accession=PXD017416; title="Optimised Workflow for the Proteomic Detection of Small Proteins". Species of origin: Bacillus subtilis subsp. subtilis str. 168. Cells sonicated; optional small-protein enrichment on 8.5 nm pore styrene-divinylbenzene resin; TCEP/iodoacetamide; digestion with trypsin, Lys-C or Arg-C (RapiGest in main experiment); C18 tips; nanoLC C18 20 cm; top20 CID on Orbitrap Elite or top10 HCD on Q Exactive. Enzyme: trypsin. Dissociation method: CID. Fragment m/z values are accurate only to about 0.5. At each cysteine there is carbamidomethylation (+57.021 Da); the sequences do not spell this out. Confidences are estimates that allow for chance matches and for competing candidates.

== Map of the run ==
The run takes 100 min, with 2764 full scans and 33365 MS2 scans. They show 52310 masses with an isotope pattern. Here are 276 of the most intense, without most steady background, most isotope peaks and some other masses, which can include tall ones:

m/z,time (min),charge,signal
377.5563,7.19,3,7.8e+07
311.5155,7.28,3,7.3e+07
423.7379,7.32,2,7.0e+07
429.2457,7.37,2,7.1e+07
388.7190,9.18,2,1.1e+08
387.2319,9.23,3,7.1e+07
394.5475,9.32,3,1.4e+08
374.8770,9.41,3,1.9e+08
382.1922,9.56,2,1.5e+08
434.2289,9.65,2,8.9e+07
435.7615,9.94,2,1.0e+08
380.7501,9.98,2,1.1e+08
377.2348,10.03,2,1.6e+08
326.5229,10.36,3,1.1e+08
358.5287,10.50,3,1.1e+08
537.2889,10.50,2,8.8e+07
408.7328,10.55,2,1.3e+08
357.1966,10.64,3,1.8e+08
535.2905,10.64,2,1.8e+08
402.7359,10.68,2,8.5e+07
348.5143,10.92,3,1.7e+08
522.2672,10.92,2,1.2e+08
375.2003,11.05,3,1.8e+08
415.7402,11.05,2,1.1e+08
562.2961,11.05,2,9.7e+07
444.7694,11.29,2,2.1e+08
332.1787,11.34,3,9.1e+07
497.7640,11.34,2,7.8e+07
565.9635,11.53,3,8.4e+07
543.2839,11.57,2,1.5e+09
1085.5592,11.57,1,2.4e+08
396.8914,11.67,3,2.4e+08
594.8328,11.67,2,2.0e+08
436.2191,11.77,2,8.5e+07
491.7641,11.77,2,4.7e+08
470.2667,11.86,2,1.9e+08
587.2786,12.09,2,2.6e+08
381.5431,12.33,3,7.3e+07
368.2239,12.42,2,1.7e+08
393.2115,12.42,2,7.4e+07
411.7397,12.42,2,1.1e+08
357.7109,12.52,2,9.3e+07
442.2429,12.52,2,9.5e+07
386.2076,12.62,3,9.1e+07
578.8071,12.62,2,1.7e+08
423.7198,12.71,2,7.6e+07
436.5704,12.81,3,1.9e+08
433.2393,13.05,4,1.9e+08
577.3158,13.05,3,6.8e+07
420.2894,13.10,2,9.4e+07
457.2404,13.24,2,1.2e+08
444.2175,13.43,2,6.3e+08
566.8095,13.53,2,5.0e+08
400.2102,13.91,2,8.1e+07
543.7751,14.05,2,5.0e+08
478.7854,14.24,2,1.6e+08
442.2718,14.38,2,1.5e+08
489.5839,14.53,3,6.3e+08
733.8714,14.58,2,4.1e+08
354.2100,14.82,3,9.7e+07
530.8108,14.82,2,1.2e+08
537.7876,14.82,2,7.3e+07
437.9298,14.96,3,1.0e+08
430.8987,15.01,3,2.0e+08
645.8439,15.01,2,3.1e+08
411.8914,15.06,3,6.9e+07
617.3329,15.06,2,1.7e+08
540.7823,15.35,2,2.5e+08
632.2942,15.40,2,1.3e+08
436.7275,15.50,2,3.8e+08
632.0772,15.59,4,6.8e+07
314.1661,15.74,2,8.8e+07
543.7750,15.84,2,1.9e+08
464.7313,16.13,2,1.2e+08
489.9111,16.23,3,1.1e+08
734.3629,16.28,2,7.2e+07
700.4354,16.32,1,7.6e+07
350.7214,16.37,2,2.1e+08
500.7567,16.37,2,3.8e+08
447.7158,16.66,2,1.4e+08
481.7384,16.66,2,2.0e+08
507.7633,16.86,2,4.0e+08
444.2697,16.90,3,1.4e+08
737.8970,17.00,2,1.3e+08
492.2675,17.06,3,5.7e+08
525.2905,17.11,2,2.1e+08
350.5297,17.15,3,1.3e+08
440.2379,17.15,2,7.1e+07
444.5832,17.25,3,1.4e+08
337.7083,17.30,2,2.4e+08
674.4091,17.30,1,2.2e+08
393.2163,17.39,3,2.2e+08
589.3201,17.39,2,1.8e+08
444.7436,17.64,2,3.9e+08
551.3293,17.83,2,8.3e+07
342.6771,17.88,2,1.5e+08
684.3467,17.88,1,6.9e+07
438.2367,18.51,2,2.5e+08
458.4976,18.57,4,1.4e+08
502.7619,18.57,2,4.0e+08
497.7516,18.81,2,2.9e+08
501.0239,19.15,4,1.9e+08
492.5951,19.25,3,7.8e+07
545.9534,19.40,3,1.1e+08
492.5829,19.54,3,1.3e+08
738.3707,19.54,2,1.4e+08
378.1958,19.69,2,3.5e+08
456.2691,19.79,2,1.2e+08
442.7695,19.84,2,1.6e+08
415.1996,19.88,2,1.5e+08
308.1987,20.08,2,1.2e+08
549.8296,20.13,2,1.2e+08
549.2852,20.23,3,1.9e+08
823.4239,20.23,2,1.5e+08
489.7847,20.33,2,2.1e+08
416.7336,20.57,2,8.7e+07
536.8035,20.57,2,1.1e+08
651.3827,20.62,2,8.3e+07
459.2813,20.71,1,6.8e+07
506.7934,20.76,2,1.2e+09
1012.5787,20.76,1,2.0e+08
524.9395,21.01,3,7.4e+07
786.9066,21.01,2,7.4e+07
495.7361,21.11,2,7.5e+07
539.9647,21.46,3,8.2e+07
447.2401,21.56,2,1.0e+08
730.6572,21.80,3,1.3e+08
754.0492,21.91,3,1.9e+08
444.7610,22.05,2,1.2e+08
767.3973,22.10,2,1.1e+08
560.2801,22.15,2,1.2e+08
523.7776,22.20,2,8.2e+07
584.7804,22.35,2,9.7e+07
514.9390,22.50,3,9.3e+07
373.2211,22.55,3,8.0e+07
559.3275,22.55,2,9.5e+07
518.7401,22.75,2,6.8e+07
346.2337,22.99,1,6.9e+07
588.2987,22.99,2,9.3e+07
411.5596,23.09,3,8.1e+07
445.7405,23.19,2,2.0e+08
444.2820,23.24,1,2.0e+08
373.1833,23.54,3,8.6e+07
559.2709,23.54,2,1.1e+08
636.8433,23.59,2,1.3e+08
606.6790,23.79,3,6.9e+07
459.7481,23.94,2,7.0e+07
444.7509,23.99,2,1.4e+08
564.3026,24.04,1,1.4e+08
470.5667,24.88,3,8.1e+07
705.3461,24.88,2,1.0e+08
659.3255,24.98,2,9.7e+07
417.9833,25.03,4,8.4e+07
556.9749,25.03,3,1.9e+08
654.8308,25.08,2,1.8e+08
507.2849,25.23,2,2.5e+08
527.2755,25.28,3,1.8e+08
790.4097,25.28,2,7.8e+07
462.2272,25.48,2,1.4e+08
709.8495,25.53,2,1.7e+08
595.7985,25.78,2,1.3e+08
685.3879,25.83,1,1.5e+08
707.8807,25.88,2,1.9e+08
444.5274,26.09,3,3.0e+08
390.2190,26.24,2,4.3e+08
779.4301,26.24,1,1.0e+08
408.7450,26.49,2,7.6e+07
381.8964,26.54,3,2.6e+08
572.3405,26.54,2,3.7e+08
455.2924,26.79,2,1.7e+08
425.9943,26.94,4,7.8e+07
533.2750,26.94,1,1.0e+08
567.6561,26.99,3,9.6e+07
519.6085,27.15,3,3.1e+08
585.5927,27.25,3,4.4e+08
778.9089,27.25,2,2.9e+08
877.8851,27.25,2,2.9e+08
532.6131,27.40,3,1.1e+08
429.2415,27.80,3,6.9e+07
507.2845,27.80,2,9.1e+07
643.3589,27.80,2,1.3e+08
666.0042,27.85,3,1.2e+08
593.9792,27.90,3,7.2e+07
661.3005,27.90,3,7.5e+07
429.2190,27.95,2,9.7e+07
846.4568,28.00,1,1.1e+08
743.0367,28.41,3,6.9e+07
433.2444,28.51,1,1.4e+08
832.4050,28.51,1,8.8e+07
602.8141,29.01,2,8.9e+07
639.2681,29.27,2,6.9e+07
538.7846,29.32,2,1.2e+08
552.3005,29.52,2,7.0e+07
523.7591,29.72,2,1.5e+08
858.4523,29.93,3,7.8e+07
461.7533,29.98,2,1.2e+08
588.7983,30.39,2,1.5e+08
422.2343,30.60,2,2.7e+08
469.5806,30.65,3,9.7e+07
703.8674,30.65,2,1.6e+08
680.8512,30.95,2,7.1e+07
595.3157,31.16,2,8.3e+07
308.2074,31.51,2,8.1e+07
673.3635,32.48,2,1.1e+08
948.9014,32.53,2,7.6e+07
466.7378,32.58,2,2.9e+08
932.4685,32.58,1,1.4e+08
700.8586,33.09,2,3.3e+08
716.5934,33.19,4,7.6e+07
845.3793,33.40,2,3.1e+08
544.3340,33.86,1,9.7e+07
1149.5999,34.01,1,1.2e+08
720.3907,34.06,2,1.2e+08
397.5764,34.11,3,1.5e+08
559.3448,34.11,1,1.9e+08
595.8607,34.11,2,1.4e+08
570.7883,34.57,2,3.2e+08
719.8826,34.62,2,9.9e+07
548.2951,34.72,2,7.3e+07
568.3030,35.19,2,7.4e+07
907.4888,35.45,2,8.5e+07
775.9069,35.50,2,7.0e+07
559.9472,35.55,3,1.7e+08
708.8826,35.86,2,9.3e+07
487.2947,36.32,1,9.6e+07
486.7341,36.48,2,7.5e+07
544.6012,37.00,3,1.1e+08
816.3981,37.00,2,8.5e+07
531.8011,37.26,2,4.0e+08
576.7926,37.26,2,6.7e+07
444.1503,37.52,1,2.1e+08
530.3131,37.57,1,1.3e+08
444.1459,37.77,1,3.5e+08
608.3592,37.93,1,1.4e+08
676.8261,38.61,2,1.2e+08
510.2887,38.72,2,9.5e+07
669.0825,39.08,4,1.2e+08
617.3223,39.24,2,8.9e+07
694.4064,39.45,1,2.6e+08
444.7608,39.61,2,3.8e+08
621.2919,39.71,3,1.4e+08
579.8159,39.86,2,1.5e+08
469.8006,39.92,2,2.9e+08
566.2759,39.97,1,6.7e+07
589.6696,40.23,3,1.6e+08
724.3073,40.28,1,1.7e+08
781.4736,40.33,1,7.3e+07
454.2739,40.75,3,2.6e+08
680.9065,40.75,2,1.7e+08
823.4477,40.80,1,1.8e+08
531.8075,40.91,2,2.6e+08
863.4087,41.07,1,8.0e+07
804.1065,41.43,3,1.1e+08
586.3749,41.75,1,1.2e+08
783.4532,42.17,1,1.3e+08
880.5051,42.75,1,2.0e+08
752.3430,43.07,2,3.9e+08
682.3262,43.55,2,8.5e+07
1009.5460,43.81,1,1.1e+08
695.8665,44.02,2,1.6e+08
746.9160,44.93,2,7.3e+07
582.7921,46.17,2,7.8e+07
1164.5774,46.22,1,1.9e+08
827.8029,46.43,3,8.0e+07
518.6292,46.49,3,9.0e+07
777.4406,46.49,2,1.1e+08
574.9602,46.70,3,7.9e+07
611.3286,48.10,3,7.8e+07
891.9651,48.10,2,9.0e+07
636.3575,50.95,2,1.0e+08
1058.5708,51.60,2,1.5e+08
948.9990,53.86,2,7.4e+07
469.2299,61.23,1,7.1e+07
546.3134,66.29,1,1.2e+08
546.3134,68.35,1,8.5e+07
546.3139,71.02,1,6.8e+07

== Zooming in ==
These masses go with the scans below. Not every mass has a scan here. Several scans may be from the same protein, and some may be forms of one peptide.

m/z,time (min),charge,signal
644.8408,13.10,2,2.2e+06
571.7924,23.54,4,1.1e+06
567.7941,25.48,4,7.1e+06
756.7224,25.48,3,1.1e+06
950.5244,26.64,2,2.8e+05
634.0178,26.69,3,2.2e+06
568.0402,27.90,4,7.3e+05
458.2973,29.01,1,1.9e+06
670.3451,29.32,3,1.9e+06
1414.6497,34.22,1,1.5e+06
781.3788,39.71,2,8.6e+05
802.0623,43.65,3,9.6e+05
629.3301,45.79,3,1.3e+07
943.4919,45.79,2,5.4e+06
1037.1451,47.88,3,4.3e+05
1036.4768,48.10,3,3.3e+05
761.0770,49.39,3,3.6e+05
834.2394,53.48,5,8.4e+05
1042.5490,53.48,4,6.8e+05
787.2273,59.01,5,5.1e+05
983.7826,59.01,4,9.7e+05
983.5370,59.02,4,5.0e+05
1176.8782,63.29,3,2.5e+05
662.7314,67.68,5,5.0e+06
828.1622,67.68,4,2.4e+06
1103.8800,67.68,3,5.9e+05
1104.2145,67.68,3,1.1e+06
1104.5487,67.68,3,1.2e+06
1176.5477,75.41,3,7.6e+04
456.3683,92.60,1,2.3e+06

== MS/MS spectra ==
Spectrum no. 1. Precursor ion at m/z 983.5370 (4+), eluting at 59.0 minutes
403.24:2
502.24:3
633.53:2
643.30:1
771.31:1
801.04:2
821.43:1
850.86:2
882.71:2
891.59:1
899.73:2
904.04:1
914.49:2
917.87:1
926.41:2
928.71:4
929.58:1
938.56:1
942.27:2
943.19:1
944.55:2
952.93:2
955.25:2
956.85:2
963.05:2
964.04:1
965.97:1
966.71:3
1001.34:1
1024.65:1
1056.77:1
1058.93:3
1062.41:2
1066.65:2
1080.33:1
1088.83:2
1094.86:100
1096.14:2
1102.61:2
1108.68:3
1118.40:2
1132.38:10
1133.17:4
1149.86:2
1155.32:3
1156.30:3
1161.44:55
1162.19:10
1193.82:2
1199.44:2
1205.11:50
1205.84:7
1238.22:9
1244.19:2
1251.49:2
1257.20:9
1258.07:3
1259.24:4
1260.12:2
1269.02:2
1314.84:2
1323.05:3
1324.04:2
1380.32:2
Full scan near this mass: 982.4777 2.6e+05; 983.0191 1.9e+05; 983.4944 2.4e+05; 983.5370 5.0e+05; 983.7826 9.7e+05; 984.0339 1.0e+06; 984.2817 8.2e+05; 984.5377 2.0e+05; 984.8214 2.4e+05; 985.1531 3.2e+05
Likeliest peptide: YGVMSIPTLLVLKDGEVVETSVGFKPKEALQELVNK
Chance of being right: 0.90
Annotation: 1058.93 is y19 2+ | 1132.38 is y31 3+ | 1161.44 is y32 3+ | 1205.11 is y33 3+ | 1257.20 is y35 3+

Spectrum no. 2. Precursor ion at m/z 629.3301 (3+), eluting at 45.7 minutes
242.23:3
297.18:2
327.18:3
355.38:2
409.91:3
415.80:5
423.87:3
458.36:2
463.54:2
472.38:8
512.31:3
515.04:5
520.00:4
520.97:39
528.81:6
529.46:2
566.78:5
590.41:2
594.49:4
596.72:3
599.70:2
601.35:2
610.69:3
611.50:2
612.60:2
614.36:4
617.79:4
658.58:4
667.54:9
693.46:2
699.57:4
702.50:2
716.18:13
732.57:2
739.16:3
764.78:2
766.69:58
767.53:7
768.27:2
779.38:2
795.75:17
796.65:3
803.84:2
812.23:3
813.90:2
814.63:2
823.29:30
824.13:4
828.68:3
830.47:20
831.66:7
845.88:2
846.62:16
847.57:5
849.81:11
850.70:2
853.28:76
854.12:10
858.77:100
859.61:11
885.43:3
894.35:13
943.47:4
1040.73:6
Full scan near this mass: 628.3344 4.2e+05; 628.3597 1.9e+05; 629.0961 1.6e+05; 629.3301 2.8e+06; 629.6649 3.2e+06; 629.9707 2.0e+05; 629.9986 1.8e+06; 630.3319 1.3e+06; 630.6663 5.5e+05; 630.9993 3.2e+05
Likeliest peptide: VAALTDKFPLYKELDY
Chance of being right: 0.99
Annotation: 242.23 is b3 | 297.18 is y2 | 355.38 is b4 | 423.87 is b8 2+ | 520.97 is y8 2+ | 594.49 is y9 2+ | 610.69 is b11 2+ | 658.58 is y10 2+ | 667.54 is y5 | 699.57 is b7 | 716.18 is y11 2+ | 739.16 is b13 2+ | 766.69 is y12 2+ | 795.75 is b14 2+ | 823.29 is y13 2+ | 830.47 is y6 | 831.66 is y6 M+1 | 846.62 is b8 | 847.57 is b8 M+1 | 849.81 is y14-H2O 2+ | 853.28 is b15 2+ | 858.77 is y14 2+ | 894.35 is y15 2+ | 1040.73 is y8

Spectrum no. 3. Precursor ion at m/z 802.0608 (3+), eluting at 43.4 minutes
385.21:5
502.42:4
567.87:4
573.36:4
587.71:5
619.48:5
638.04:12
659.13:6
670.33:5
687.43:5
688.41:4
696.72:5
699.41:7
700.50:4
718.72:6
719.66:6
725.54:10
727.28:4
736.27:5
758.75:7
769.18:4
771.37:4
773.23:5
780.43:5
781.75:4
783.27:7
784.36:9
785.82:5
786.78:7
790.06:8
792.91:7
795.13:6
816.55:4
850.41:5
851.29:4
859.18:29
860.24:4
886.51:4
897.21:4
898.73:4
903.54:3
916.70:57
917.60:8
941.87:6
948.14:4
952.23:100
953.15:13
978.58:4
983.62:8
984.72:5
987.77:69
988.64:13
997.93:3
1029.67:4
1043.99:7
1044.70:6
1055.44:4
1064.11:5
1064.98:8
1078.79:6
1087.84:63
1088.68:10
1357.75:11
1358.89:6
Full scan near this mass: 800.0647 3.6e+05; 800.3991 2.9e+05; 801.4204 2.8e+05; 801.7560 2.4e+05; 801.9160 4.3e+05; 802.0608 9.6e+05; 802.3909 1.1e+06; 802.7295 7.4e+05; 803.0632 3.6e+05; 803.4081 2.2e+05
Likeliest peptide: MVSLAADQPGFLGVESVREADGR
Chance of being right: 0.90
Annotation: 502.42 is b5 | 573.36 is b6 | 670.33 is b7-H2O | 725.54 is y21 3+ | 784.36 is y7-H2O | 795.13 is y15 2+ | 816.55 is b8 | 859.18 is y16 2+ | 916.70 is y17 2+ | 952.23 is y18 2+ | 987.77 is y19 2+ | 1029.67 is b20 2+ | 1043.99 is y20 2+ | 1087.84 is y21 2+

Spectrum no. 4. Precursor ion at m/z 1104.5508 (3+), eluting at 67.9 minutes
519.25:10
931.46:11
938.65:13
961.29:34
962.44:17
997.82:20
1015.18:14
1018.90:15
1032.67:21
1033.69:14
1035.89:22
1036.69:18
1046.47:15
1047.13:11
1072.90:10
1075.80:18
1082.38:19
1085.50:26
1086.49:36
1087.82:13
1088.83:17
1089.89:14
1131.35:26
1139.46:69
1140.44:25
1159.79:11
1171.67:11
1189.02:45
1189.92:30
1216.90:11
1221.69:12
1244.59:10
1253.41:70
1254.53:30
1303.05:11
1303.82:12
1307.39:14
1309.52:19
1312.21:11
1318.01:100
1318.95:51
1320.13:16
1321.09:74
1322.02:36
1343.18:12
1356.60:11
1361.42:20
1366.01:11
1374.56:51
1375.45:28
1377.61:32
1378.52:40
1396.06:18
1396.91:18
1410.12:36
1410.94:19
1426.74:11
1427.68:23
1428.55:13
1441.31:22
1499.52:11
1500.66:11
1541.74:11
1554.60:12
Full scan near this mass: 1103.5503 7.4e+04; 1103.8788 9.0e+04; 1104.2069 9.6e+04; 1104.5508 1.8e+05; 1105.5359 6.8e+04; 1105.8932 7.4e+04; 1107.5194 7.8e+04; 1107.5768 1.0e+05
Likeliest peptide: GFDGDALEEVGAIIALALKN[Deamidated]HEDEGKLEEAR picked at isotope +1
Chance of being right: 0.90
Annotation: 931.46 is y8 | 1018.90 is y18 2+ | 1046.47 is y9 | 1075.80 is y19 2+ | 1085.50 is y30 3+ | 1139.46 is y21 2+ | 1189.02 is y22 2+ | 1253.41 is y23 2+ | 1318.01 is y24 2+ | 1374.56 is y25 2+ | 1410.12 is y26 2+ | 1427.68 is y12 | 1428.55 is y12 M+1

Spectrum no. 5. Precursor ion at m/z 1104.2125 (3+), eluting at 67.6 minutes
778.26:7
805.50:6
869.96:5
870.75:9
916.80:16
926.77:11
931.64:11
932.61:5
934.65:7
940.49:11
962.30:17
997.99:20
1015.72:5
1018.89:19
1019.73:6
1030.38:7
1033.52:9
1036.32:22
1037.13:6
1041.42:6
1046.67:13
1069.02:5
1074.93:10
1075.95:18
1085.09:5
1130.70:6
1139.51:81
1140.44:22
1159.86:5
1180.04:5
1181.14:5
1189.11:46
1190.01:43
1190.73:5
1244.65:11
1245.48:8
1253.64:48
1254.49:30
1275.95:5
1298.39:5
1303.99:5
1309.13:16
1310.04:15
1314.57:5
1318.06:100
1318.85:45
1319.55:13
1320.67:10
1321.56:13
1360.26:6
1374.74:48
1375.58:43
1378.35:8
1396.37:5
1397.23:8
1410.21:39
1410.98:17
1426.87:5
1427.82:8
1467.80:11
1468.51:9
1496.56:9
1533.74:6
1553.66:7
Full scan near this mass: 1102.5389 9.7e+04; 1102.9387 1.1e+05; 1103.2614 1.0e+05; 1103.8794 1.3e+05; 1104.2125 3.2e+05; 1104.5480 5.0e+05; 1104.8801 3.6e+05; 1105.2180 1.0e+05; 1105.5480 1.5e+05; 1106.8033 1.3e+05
Likeliest peptide: GFDGDALEEVGAIIALALKN[Deamidated]HEDEGKLEEAR
Chance of being right: 0.85
Runners-up: anything else (prob. 0.15)
Annotation: 805.50 is b8 | 870.75 is y15 2+ | 926.77 is y16 2+ | 931.64 is y8 | 932.61 is y8 M+1 | 962.30 is y17 2+ | 997.99 is y28 3+ | 1018.89 is y18 2+ | 1033.52 is b10 | 1036.32 is y29 3+ | 1046.67 is y9 | 1075.95 is y19 2+ | 1139.51 is y21 2+ | 1189.11 is y22 2+ | 1190.73 is b23 2+ | 1244.65 is y23-H2O 2+ | 1253.64 is y23 2+ | 1318.06 is y24 2+ | 1374.74 is y25 2+ | 1410.21 is y26 2+ | 1427.82 is y12 | 1467.80 is y27 2+ | 1496.56 is y28 2+

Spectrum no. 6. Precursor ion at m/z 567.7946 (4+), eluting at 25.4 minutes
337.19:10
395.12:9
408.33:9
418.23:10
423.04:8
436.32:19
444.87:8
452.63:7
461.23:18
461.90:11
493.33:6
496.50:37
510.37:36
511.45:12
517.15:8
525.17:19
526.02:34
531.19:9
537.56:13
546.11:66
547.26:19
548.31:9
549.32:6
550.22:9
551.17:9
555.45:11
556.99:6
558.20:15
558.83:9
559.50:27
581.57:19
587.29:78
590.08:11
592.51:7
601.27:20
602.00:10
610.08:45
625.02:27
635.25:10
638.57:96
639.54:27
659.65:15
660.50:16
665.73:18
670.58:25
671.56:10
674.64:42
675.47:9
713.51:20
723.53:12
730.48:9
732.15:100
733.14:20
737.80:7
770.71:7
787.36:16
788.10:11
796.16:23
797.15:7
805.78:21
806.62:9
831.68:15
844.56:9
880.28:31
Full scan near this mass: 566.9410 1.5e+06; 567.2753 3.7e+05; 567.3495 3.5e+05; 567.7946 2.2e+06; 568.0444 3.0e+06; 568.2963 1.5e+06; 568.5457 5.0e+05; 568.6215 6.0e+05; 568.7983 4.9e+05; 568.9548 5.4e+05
Likeliest peptide: MKHLPAQDEQVFNAIKNER
Chance of being right: 0.99
Annotation: 418.23 is y3 | 493.33 is b4-NH3 | 496.50 is y8 2+ | 510.37 is b4 | 511.45 is b4 M+1 | 526.02 is b9 2+ | 546.11 is y4 or y9 2+ | 587.29 is y15 3+ | 590.08 is b10 2+ | 610.08 is y10 2+ | 674.64 is y11 2+ | 730.48 is y6 | 732.15 is y12 2+ | 796.16 is y13 2+ | 831.68 is y14 2+ | 844.56 is y7 | 880.28 is y15 2+

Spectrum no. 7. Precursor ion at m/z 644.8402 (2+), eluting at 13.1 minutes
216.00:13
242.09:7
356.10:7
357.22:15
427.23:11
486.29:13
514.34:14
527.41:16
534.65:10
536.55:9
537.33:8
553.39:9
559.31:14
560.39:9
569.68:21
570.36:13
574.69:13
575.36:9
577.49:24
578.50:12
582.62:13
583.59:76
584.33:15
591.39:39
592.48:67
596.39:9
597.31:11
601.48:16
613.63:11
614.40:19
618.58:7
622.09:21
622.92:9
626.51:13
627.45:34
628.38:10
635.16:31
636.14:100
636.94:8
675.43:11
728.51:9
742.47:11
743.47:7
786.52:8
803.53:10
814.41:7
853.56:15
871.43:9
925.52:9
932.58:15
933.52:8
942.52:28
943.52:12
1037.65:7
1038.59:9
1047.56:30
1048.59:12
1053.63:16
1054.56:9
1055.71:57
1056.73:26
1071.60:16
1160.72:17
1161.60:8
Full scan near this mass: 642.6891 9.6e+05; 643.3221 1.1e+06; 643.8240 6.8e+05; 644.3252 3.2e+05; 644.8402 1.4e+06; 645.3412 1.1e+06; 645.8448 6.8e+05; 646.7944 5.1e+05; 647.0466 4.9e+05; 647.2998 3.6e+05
Likeliest peptide: KIDEQKEALQS
Chance of being right: 0.99
Annotation: 242.09 is b2 | 357.22 is b3 | 486.29 is b4 | 592.48 is b10 2+ | 596.39 is b5-H2O | 597.31 is b5-NH3 | 614.40 is b5 | 636.14 is prec-H2O 2+ | 675.43 is y6 | 742.47 is b6 | 786.52 is y7-NH3 | 803.53 is y7 | 853.56 is b7-H2O | 871.43 is b7 | 925.52 is b8-NH3 | 932.58 is y8 | 933.52 is y8 M+1 | 942.52 is b8 | 943.52 is b8 M+1 | 1037.65 is b9-H2O | 1038.59 is b9-NH3 | 1047.56 is y9 | 1048.59 is y9 M+1 | 1055.71 is b9 | 1056.73 is b9 M+1 | 1160.72 is y10 | 1161.60 is y10 M+1

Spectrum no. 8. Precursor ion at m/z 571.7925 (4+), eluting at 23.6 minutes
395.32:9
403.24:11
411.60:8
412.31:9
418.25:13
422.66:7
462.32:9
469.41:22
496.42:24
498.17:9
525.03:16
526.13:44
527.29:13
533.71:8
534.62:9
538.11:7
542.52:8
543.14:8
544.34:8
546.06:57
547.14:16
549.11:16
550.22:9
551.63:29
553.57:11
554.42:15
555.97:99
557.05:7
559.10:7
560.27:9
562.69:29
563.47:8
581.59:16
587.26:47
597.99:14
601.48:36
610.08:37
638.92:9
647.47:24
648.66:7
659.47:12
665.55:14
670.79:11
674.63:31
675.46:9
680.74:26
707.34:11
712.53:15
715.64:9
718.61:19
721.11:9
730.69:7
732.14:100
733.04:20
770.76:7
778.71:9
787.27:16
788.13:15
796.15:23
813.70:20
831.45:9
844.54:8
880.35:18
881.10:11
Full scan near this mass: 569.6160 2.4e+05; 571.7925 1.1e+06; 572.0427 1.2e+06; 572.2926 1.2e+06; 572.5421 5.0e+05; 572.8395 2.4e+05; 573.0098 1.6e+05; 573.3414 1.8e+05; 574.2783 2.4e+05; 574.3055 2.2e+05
Relative to scan 6, this peptide measures about 15.99 Da heavier. Recurring here: that scan's y3, y7, y10 2+, y11 2+, y12 2+, y13 2+, y14 2+ and y15 3+. Shifted by that mass, divided by the ion's charge: that scan's b4 to 526.13, b9 2+ to 533.71, b10 2+ to 597.99.
Likeliest peptide: M[Oxidation]KHLPAQDEQVFNAIKNER
Chance of being right: 0.98
Annotation: 411.60 is b7 2+ | 418.25 is y3 | 422.66 is y7 2+ | 469.41 is b8 2+ | 526.13 is b4 | 527.29 is b4 M+1 | 533.71 is b9 2+ | 546.06 is y9 2+ or y4 | 587.26 is y15 3+ | 597.99 is b10 2+ | 610.08 is y10 2+ | 647.47 is b11 2+ | 659.47 is y5 | 674.63 is y11 2+ | 721.11 is b12 2+ | 732.14 is y12 2+ | 796.15 is y13 2+ | 813.70 is b14 2+ | 831.45 is y14 2+ | 844.54 is y7

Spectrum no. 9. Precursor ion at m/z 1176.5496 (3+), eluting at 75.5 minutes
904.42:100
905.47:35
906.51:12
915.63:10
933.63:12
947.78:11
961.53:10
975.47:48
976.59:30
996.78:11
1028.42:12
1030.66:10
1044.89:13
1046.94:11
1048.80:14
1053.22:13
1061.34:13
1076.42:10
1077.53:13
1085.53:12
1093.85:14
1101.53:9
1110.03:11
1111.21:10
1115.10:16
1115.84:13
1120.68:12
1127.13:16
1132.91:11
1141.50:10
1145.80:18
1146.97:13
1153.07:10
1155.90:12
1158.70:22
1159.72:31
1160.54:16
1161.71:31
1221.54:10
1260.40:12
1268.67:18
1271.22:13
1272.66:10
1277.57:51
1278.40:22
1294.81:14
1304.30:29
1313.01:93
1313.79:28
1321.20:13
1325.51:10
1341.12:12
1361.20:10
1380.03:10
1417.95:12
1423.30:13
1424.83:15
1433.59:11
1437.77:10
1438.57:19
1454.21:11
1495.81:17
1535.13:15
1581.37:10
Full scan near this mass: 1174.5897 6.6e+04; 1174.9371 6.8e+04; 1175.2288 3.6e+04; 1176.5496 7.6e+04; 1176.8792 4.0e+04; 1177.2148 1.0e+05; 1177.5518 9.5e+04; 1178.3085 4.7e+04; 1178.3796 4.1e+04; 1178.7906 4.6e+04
Likeliest peptide: AIVKATDQSFSAETSEGVVLADFWAPWCGPCK
Chance of being right: 0.90
Annotation: 904.42 is y7 | 905.47 is y7 M+1 | 975.47 is y8 | 976.59 is y8 M+1 | 996.78 is y17 2+ | 1053.22 is b21 2+ | 1161.71 is y9 | 1277.57 is b24 2+ | 1313.01 is b25 2+ | 1361.20 is b26 2+ | 1454.21 is b27 2+

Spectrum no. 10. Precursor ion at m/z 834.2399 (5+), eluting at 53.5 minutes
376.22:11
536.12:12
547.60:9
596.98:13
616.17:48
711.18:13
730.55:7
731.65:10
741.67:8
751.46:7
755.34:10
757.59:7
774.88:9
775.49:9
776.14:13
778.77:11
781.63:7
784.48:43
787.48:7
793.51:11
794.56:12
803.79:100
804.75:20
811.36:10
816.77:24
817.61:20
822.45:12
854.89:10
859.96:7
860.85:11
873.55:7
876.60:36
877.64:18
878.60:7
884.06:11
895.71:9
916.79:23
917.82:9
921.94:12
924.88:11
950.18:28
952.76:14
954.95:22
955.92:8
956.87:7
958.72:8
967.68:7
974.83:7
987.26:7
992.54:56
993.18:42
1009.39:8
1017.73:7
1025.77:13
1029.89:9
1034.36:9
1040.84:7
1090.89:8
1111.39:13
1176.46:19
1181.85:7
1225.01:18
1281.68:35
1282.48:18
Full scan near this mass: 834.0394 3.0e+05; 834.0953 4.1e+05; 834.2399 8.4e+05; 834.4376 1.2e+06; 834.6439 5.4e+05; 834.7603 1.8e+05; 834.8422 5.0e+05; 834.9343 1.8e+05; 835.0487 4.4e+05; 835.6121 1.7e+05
Likeliest peptide: SLGLTGKVAEHVLDEIGITSNKN[Deamidated]AIPYDPEKPFVTSGIR
Chance of being right: 0.30
Runners-up: SLGLTGKVAEHVLDEIGITSN[Deamidated]KNAIPYDPEKPFVTSGIR (prob. 0.25); SLGLTGKVAEHVLDEIGITSNKNAIPYDPEKPFVTSGIR picked at isotope +1 (prob. 0.15); anything else (prob. 0.30)
Annotation (top candidate): 547.60 is b11 2+ | 596.98 is b12 2+ | 616.17 is y11 2+ | 711.18 is b14 2+ | 755.34 is b22 3+ or y13 2+ | 775.49 is b15 2+ | 803.79 is y14 2+ | 859.96 is y15 2+ | 873.55 is y24 3+ | 876.60 is y8 | 877.64 is y8 M+1 | 895.71 is y16 2+ | 916.79 is y25 3+ or b18 2+ | 954.95 is y26 3+ | 958.72 is b19-H2O 2+ | 967.68 is b19 2+ | 992.54 is y27 3+ | 1025.77 is y28 3+ | 1225.01 is y22 2+ or b24 2+ | 1281.68 is b25 2+

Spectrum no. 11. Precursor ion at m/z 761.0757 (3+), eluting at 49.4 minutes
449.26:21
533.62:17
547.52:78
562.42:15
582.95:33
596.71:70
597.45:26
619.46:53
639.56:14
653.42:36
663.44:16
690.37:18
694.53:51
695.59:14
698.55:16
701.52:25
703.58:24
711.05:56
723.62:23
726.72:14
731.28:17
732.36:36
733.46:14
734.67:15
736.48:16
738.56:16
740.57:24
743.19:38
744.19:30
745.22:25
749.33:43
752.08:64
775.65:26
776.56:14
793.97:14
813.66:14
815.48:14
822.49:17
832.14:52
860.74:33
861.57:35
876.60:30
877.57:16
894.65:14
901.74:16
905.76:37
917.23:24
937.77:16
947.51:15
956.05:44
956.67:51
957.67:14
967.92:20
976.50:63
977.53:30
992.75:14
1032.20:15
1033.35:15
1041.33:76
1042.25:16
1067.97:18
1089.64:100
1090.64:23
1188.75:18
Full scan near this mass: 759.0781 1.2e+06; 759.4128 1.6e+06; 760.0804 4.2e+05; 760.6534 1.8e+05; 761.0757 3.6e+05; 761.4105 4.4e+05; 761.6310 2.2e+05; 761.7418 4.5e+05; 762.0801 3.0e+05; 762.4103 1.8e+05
Likeliest peptide: SLGLTGKVAEHVLDEIGITSNK
Chance of being right: 0.99
Annotation: 449.26 is y4 | 547.52 is b11 2+ | 562.42 is y5 | 596.71 is b12 2+ | 619.46 is y6 | 653.42 is b13 2+ | 663.44 is y12 2+ | 694.53 is y20 3+ | 711.05 is b14 2+ | 732.36 is y7 | 733.46 is y7 M+1 | 738.56 is b8-H2O | 775.65 is b15 2+ | 832.14 is b16 2+ | 860.74 is b17 2+ | 861.57 is y8 | 905.76 is y17 2+ | 917.23 is b18 2+ | 956.05 is y18 2+ | 967.92 is b19 2+ | 976.50 is y9 | 977.53 is y9 M+1 | 1041.33 is y20 2+ | 1089.64 is y10 | 1090.64 is y10 M+1 | 1188.75 is y11

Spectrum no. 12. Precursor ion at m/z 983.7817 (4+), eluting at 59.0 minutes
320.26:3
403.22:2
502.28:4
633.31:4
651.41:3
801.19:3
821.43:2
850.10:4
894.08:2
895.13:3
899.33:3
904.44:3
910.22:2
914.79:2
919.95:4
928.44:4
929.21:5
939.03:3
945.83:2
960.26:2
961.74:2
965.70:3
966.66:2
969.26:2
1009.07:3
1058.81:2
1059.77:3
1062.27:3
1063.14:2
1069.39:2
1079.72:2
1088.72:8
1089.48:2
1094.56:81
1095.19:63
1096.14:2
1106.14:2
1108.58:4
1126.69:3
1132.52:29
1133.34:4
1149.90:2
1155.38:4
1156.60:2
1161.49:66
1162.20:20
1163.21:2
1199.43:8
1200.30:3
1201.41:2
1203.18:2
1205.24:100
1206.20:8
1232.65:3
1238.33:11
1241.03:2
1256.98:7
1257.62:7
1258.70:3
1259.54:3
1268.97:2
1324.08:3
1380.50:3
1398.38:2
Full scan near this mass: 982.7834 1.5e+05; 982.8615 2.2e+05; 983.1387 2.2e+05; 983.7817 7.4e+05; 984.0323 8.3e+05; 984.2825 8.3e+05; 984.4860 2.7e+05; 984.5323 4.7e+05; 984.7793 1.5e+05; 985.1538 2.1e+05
Likeliest peptide: YGVMSIPTLLVLKDGEVVETSVGFKPKEALQELVNK picked at isotope +1
Chance of being right: 0.85
Runners-up: anything else (prob. 0.15)
Annotation: 320.26 is b3 | 633.31 is b6-H2O | 651.41 is b6 | 894.08 is y16 2+ | 1009.07 is y18 2+ | 1058.81 is y19 2+ | 1088.72 is y30-H2O 3+ or y30-NH3 3+ | 1094.56 is y30 3+

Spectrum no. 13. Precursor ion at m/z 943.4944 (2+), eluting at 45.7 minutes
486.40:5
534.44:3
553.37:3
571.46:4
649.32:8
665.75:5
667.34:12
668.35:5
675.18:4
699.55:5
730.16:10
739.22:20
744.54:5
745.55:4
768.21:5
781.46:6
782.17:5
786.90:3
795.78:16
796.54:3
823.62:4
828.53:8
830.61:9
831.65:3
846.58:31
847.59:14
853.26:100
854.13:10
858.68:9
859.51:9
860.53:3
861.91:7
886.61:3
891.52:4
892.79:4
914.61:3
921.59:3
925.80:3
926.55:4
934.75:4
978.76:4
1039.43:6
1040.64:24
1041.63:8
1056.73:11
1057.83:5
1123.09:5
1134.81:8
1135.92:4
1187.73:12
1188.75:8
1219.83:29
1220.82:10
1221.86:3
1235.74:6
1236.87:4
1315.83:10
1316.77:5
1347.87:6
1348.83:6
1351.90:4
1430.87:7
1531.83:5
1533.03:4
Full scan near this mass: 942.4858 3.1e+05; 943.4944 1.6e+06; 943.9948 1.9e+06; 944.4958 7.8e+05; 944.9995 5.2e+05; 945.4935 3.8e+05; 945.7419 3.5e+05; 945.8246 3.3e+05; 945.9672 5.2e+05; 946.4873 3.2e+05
Same neutral mass as scan 2, at another charge and at about the same time. Recurring here: scan 2's b8, b13 2+, b14 2+, b15 2+, y5, y6, y8 and y14 2+.
Likeliest peptide: VAALTDKFPLYKELDY
Chance of being right: 0.99
Annotation: 553.37 is b6-H2O | 571.46 is b6 | 667.34 is y5 | 668.35 is y5 M+1 | 699.55 is b7 | 730.16 is b13-H2O 2+ | 739.22 is b13 2+ | 795.78 is b14 2+ | 828.53 is b8-H2O | 830.61 is y6 | 831.65 is y6 M+1 | 846.58 is b8 | 847.59 is b8 M+1 | 853.26 is b15 2+ | 858.68 is y14 2+ | 934.75 is prec-H2O 2+ | 1040.64 is y8 | 1041.63 is y8 M+1 | 1056.73 is b10 | 1057.83 is b10 M+1 | 1187.73 is y9 | 1188.75 is y9 M+1 | 1219.83 is b11 | 1220.82 is b11 M+1 | 1315.83 is y10 | 1316.77 is y10 M+1 | 1347.87 is b12 | 1348.83 is b12 M+1 | 1430.87 is y11 | 1531.83 is y12 | 1533.03 is y12 M+1

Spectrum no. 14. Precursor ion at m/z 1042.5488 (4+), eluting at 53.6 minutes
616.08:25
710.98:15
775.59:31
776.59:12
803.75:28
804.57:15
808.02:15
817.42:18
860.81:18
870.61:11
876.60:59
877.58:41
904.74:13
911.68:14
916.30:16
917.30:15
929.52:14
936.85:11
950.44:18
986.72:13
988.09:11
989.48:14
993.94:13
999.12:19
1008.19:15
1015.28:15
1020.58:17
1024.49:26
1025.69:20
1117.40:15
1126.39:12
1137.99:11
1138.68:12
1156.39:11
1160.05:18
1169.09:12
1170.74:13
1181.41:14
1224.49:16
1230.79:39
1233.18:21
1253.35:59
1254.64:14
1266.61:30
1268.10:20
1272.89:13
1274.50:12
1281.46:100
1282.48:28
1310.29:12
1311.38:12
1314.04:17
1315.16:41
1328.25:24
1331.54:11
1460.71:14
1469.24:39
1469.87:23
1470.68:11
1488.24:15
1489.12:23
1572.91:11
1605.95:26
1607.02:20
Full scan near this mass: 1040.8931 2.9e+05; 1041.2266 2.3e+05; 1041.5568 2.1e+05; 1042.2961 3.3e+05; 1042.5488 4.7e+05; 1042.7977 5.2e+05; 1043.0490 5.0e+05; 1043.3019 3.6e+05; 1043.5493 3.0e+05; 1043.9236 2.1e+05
Likeliest peptide: SLGLTGKVAEHVLDEIGITSN[Deamidated]KNAIPYDPEKPFVTSGIR
Chance of being right: 0.20
Runners-up: SLGLTGKVAEHVLDEIGITSNKN[Deamidated]AIPYDPEKPFVTSGIR (prob. 0.20); anything else (prob. 0.60)
Annotation (top candidate): 616.08 is y11 2+ | 775.59 is b15 2+ | 803.75 is y14 2+ | 860.81 is b17 2+ | 876.60 is y8 | 877.58 is y8 M+1 | 986.72 is y9-H2O or y27-H2O 3+ | 1230.79 is y11 | 1253.35 is y23 2+ | 1266.61 is y35 3+ | 1272.89 is b25-H2O 2+ | 1281.46 is b25 2+ | 1469.24 is b28 2+ | 1488.24 is y27 2+ | 1605.95 is y14 | 1607.02 is y14 M+1

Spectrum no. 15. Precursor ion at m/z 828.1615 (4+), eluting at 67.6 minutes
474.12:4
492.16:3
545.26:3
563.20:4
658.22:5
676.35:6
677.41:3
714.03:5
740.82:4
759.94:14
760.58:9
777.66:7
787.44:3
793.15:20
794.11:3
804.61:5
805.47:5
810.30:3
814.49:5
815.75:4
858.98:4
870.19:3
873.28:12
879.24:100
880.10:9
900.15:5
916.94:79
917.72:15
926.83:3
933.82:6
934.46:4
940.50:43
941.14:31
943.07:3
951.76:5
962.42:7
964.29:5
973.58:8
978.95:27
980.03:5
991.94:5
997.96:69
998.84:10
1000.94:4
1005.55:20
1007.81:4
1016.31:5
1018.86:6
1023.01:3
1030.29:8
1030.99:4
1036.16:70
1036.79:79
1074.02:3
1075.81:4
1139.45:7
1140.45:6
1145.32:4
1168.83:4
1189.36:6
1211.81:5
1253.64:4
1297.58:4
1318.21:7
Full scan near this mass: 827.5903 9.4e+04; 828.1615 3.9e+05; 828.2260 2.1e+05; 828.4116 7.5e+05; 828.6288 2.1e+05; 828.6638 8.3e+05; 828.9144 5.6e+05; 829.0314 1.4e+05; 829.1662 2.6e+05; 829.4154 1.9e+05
Likeliest peptide: GFDGDALEEVGAIIALALKNHEDEGKLEEAR
Chance of being right: 0.99
Annotation: 474.12 is b5-H2O | 492.16 is b5 | 563.20 is b6 | 676.35 is b7 | 677.41 is b7 M+1 | 759.94 is y21 3+ | 793.15 is y22 3+ | 873.28 is y24-NH3 3+ or y24-H2O 3+ | 916.94 is y25 3+ | 934.46 is b9 | 940.50 is y26 3+ | 978.95 is y27 3+ | 997.96 is y28 3+ | 1005.55 is a10 | 1036.16 is y29 3+

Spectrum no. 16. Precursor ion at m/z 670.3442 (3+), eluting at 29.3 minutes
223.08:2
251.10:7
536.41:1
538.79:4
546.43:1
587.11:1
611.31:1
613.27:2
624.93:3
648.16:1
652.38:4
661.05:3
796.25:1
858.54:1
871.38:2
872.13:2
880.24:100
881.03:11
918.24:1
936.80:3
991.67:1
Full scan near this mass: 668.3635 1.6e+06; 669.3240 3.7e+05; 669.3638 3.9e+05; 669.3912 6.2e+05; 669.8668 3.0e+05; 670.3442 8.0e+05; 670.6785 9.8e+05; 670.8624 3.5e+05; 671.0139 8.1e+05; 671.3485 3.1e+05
Likeliest peptide: HLPAQDEQVFNAIKNER
Chance of being right: 0.90
Annotation: 251.10 is b2 | 624.93 is y16 3+ | 880.24 is y15 2+ | 936.80 is y16 2+ | 991.67 is y8

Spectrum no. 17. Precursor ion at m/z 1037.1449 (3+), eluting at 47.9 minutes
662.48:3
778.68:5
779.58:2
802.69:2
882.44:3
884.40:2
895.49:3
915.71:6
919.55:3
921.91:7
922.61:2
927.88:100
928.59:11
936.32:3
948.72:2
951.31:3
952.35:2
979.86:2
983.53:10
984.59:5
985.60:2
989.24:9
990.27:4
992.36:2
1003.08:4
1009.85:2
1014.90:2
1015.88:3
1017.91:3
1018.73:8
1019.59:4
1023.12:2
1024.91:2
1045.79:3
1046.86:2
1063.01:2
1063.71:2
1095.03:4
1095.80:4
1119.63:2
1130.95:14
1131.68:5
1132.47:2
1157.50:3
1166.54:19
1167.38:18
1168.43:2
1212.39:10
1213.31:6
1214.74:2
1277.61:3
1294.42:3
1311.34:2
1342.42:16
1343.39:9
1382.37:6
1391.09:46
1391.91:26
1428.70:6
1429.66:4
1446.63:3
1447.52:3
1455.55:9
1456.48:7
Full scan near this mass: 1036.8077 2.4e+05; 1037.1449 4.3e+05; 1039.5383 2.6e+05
Likeliest peptide: TPEPPYYAVIFSSVKSEN[Deamidated]DTGYGETAER picked at isotope +1
Chance of being right: 0.85
Runners-up: TPEPPYYAVIFSSVKSENDTGYGETAER picked at isotope +2 (prob. 0.05)
Annotation (top candidate): 662.48 is y6 | 882.44 is y8 | 919.55 is b8 | 927.88 is y25 3+ | 948.72 is b17 2+ | 983.53 is y9 | 984.59 is y9 M+1 | 989.24 is y18 2+ | 1018.73 is b9 | 1019.59 is b9 M+1 | 1063.71 is b19 2+ | 1095.80 is y20 2+ | 1130.95 is y21 2+ | 1131.68 is b10 | 1212.39 is y22 2+ | 1342.42 is y12 | 1343.39 is y12 M+1 | 1391.09 is y25 2+ | 1455.55 is y26 2+

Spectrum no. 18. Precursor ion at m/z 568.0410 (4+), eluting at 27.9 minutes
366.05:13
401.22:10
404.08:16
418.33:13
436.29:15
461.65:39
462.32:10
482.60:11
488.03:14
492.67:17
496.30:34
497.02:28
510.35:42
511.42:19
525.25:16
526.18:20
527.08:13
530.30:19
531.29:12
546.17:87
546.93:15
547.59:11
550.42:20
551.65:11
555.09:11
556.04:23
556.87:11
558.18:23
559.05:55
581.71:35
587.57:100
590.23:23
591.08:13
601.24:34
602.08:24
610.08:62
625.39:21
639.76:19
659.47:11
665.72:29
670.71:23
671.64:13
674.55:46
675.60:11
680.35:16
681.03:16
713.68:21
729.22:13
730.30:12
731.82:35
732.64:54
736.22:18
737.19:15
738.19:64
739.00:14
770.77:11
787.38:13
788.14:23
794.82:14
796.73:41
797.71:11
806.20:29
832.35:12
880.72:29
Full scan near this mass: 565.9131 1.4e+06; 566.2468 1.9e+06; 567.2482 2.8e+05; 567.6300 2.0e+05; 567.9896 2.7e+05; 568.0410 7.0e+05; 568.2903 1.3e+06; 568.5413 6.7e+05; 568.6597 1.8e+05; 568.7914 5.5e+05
Relative to scan 6, this peptide measures about 0.99 Da heavier. The peaks in common include scan 6's b4, y3, y8 2+, y10 2+, y11 2+, y12 2+, y15 2+ and y15 3+.
Likeliest peptide: MKHLPAQ[Deamidated]DEQVFNAIKNER
Chance of being right: 0.90
Annotation: 418.33 is y3 | 461.65 is b8 2+ | 496.30 is y8 2+ | 510.35 is b4 | 511.42 is b4 M+1 | 546.17 is y4 or y9 2+ | 587.57 is y15 3+ | 590.23 is b10 2+ or b5-NH3 | 610.08 is y10 2+ | 639.76 is b11 2+ | 659.47 is y5 | 674.55 is y11 2+ | 713.68 is b12 2+ or y18 3+ | 731.82 is y12 2+ | 796.73 is y13 2+ | 806.20 is b14 2+ | 880.72 is y15 2+

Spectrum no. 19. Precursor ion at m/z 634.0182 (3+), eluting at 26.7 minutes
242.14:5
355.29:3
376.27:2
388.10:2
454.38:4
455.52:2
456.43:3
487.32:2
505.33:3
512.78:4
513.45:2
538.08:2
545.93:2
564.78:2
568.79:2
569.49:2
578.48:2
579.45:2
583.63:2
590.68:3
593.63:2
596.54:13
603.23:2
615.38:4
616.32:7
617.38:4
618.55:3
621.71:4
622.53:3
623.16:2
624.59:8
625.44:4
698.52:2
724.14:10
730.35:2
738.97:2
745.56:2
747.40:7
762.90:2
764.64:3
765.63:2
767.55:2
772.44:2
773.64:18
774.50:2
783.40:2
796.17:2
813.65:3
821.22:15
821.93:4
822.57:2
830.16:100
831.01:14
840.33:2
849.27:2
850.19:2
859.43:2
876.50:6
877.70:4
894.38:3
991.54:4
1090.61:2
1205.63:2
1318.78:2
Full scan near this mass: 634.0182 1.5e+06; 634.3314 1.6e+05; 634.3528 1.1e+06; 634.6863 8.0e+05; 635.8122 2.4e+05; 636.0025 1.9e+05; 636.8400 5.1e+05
Likeliest peptide: LKIVKIDVDENQETAGK
Chance of being right: 0.99
Annotation: 242.14 is b2 | 355.29 is b3 | 376.27 is y4 | 454.38 is b4 | 505.33 is y5 | 512.78 is b9 2+ | 545.93 is y10 2+ | 596.54 is y16 3+ | 603.23 is y11 2+ | 615.38 is y6-H2O | 616.32 is y6-NH3 | 617.38 is y6-NH3 M+1 | 698.52 is b12 2+ | 724.14 is y13 2+ | 730.35 is y7-NH3 | 747.40 is y7 | 762.90 is b13 2+ | 773.64 is y14 2+ | 813.65 is b14 2+ | 821.22 is y15-H2O 2+ | 830.16 is y15 2+ | 876.50 is y8 | 991.54 is y9 | 1090.61 is y10 | 1205.63 is y11 | 1318.78 is y12

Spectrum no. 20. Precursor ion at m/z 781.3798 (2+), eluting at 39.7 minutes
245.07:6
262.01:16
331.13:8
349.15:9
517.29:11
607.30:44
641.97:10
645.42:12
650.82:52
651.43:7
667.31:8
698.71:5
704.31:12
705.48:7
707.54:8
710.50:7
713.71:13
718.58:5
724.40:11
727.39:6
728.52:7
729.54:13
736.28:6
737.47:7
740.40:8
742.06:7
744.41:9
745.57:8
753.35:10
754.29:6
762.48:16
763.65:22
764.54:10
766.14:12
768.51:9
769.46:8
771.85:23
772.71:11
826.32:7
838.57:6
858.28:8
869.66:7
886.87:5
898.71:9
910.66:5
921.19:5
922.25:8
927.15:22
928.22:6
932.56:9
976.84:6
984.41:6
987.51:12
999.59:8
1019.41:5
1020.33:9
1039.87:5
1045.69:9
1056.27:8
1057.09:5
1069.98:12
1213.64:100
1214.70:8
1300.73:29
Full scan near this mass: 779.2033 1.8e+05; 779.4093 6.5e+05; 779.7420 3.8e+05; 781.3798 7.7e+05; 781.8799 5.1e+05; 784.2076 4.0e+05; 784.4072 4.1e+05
Likeliest peptide: NFSPEENVQWLAK
Chance of being right: 0.99
Annotation: 245.07 is b2-NH3 | 262.01 is b2 | 331.13 is b3-H2O | 349.15 is b3 | 517.29 is y4 | 607.30 is y10 2+ | 641.97 is y11-H2O 2+ | 645.42 is y5 | 650.82 is y11 2+ | 704.31 is b6 | 724.40 is y12 2+ | 727.39 is y6-NH3 | 744.41 is y6 | 987.51 is y8 | 1213.64 is y10 | 1214.70 is y10 M+1 | 1300.73 is y11

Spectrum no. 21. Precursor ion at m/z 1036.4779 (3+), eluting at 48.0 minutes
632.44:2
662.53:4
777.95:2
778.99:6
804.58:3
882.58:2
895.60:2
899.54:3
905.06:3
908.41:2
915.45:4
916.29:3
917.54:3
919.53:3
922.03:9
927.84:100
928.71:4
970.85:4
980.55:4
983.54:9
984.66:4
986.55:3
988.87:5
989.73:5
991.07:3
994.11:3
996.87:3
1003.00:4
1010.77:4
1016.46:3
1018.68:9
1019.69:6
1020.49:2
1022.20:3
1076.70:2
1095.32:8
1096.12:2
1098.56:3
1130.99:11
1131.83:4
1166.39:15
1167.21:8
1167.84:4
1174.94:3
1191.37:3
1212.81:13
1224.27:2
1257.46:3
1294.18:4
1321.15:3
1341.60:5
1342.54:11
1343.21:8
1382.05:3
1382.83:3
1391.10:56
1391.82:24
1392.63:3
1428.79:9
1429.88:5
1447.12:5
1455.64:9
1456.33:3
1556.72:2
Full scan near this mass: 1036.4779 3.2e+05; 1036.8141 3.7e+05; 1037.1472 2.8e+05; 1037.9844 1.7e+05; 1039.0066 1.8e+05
Likeliest peptide: TPEPPYYAVIFSSVKSENDTGYGETAER
Chance of being right: 0.99
Annotation: 662.53 is y6 | 778.99 is y14 2+ | 882.58 is y8 | 919.53 is b8 | 927.84 is y25 3+ | 983.54 is y9 | 984.66 is y9 M+1 | 1018.68 is b9 | 1019.69 is b9 M+1 | 1095.32 is y20 2+ | 1098.56 is y10 | 1130.99 is y21 2+ | 1212.81 is y11 | 1341.60 is y12 | 1342.54 is y24 2+ | 1391.10 is y25 2+ | 1428.79 is y13 | 1429.88 is y13 M+1 | 1455.64 is y26 2+ | 1556.72 is y14

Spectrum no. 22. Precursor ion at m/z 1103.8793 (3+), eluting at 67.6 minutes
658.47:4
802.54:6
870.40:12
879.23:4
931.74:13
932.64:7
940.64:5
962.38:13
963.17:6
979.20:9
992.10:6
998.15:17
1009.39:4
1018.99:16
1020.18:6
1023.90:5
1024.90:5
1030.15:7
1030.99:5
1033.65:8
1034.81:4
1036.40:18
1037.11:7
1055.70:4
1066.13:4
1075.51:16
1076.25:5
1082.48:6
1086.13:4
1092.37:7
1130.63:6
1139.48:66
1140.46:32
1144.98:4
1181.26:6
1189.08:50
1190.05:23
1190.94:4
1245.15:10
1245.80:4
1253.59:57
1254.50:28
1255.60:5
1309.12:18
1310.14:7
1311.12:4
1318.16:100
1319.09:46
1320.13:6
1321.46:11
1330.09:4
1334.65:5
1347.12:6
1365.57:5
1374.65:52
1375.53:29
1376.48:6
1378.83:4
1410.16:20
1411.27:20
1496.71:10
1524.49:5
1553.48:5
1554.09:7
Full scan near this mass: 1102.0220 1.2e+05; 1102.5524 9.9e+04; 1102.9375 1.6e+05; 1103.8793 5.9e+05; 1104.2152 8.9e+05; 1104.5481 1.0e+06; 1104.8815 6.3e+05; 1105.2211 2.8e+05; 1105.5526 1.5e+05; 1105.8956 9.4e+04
Relative to scan 5, the neutral mass is about 1.00 Da lighter. The peaks in common include that scan's y18 2+, y19 2+, y21 2+, y22 2+, y23 2+, y24 2+, y25 2+ and y26 2+.
Likeliest peptide: GFDGDALEEVGAIIALALKNHEDEGKLEEAR
Chance of being right: 0.90
Annotation: 802.54 is y7 | 870.40 is y15 2+ | 931.74 is y8 | 932.64 is y8 M+1 | 962.38 is y17 2+ | 1018.99 is y18 2+ | 1075.51 is y19 2+ | 1139.48 is y21 2+ | 1189.08 is y22 2+ | 1253.59 is y23 2+ | 1309.12 is y24-H2O 2+ or y24-NH3 2+ | 1318.16 is y24 2+ | 1374.65 is y25 2+ | 1410.16 is y26 2+ | 1553.48 is y29 2+

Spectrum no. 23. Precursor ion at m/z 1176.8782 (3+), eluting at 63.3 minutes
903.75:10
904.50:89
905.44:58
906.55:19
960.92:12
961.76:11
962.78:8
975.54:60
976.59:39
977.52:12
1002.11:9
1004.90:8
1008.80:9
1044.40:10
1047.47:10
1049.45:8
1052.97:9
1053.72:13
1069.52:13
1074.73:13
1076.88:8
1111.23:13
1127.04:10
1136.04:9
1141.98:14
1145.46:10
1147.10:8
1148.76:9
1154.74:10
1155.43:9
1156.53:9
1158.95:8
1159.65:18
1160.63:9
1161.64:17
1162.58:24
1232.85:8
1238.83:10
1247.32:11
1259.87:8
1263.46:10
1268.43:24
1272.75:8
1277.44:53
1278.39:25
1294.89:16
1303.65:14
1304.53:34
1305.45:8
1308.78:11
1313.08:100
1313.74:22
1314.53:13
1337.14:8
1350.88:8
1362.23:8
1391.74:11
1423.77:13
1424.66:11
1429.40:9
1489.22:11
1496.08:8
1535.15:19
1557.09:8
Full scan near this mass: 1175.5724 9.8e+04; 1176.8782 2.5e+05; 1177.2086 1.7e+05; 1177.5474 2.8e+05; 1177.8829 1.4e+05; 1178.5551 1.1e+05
Likeliest peptide: AIVKATDQSFSAETSEGVVLADFWAPWCGPCK picked at isotope +1
Chance of being right: 0.45
Runners-up: AIVKATDQ[Deamidated]SFSAETSEGVVLADFWAPWCGPCK (prob. 0.25); anything else (prob. 0.30)
Annotation (top candidate): 904.50 is y7 | 905.44 is y7 M+1 | 975.54 is y8 | 976.59 is y8 M+1 | 1148.76 is b11 | 1155.43 is y20 2+ | 1161.64 is y9 | 1277.44 is b24 2+ | 1308.78 is y10 | 1313.08 is b25 2+ | 1423.77 is y11 | 1424.66 is y11 M+1

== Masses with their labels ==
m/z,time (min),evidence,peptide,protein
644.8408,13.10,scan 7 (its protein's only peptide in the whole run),KIDEQKEALQS,yrhF (rests on one peptide)
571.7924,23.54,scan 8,M[Oxidation]KHLPAQDEQVFNAIKNER,glyA
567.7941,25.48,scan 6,MKHLPAQDEQVFNAIKNER,glyA
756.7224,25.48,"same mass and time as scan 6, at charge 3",MKHLPAQDEQVFNAIKNER,glyA
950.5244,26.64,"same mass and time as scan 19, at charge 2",LKIVKIDVDENQETAGK,trxA
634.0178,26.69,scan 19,LKIVKIDVDENQETAGK,trxA
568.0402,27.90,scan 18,MKHLPAQ[Deamidated]DEQVFNAIKNER,glyA
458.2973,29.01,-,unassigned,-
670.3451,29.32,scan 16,HLPAQDEQVFNAIKNER,glyA
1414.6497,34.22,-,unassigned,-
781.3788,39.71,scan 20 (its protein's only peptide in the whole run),NFSPEENVQWLAK,maf (rests on one peptide)
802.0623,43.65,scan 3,MVSLAADQPGFLGVESVREADGR,yqjZ
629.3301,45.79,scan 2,VAALTDKFPLYKELDY,glyA
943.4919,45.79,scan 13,VAALTDKFPLYKELDY,glyA
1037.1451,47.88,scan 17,TPEPPYYAVIFSSVKSEN[Deamidated]DTGYGETAER picked at isotope +1,yqjZ
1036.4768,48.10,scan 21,TPEPPYYAVIFSSVKSENDTGYGETAER,yqjZ
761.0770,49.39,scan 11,SLGLTGKVAEHVLDEIGITSNK,glyA
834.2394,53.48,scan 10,SLGLTGKVAEHVLDEIGITSNKN[Deamidated]AIPYDPEKPFVTSGIR (only a guess),"glyA, if the peptide is right"
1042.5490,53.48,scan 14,SLGLTGKVAEHVLDEIGITSN[Deamidated]KNAIPYDPEKPFVTSGIR (only a guess),"glyA, if the peptide is right"
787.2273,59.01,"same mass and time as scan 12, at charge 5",YGVMSIPTLLVLKDGEVVETSVGFKPKEALQELVNK picked at isotope +1,trxA
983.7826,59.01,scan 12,YGVMSIPTLLVLKDGEVVETSVGFKPKEALQELVNK picked at isotope +1,trxA
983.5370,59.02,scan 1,YGVMSIPTLLVLKDGEVVETSVGFKPKEALQELVNK,trxA
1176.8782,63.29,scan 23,AIVKATDQSFSAETSEGVVLADFWAPWCGPCK picked at isotope +1 (only a guess),"trxA, if the peptide is right"
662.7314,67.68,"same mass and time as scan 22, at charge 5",GFDGDALEEVGAIIALALKNHEDEGKLEEAR,glyA
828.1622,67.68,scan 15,GFDGDALEEVGAIIALALKNHEDEGKLEEAR,glyA
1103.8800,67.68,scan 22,GFDGDALEEVGAIIALALKNHEDEGKLEEAR,glyA
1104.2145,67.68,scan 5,GFDGDALEEVGAIIALALKN[Deamidated]HEDEGKLEEAR,glyA
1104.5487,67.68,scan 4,GFDGDALEEVGAIIALALKN[Deamidated]HEDEGKLEEAR picked at isotope +1,glyA
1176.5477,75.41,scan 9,AIVKATDQSFSAETSEGVVLADFWAPWCGPCK,trxA
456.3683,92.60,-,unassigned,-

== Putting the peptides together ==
- Scans 1, 9, 12 and 19: 3 peptides of Thioredoxin (trxA, P14949). These scans cover residues 2-33 and 50-102 of its 104 residues. Scan 23 may belong here too.
- Scans 2, 4, 5, 6, 8, 11, 13, 15, 16, 18 and 22: 5 peptides of Serine hydroxymethyltransferase (glyA, P39148). These scans cover residues 1-19, 319-340, 367-397 and 400-415 of its 415 residues. Scans 10 and 14 may belong here too.
- Scans 3, 17 and 21: 2 peptides of Uncharacterized protein YqjZ (yqjZ, P54563). These scans cover residues 8-58 of its 114 residues.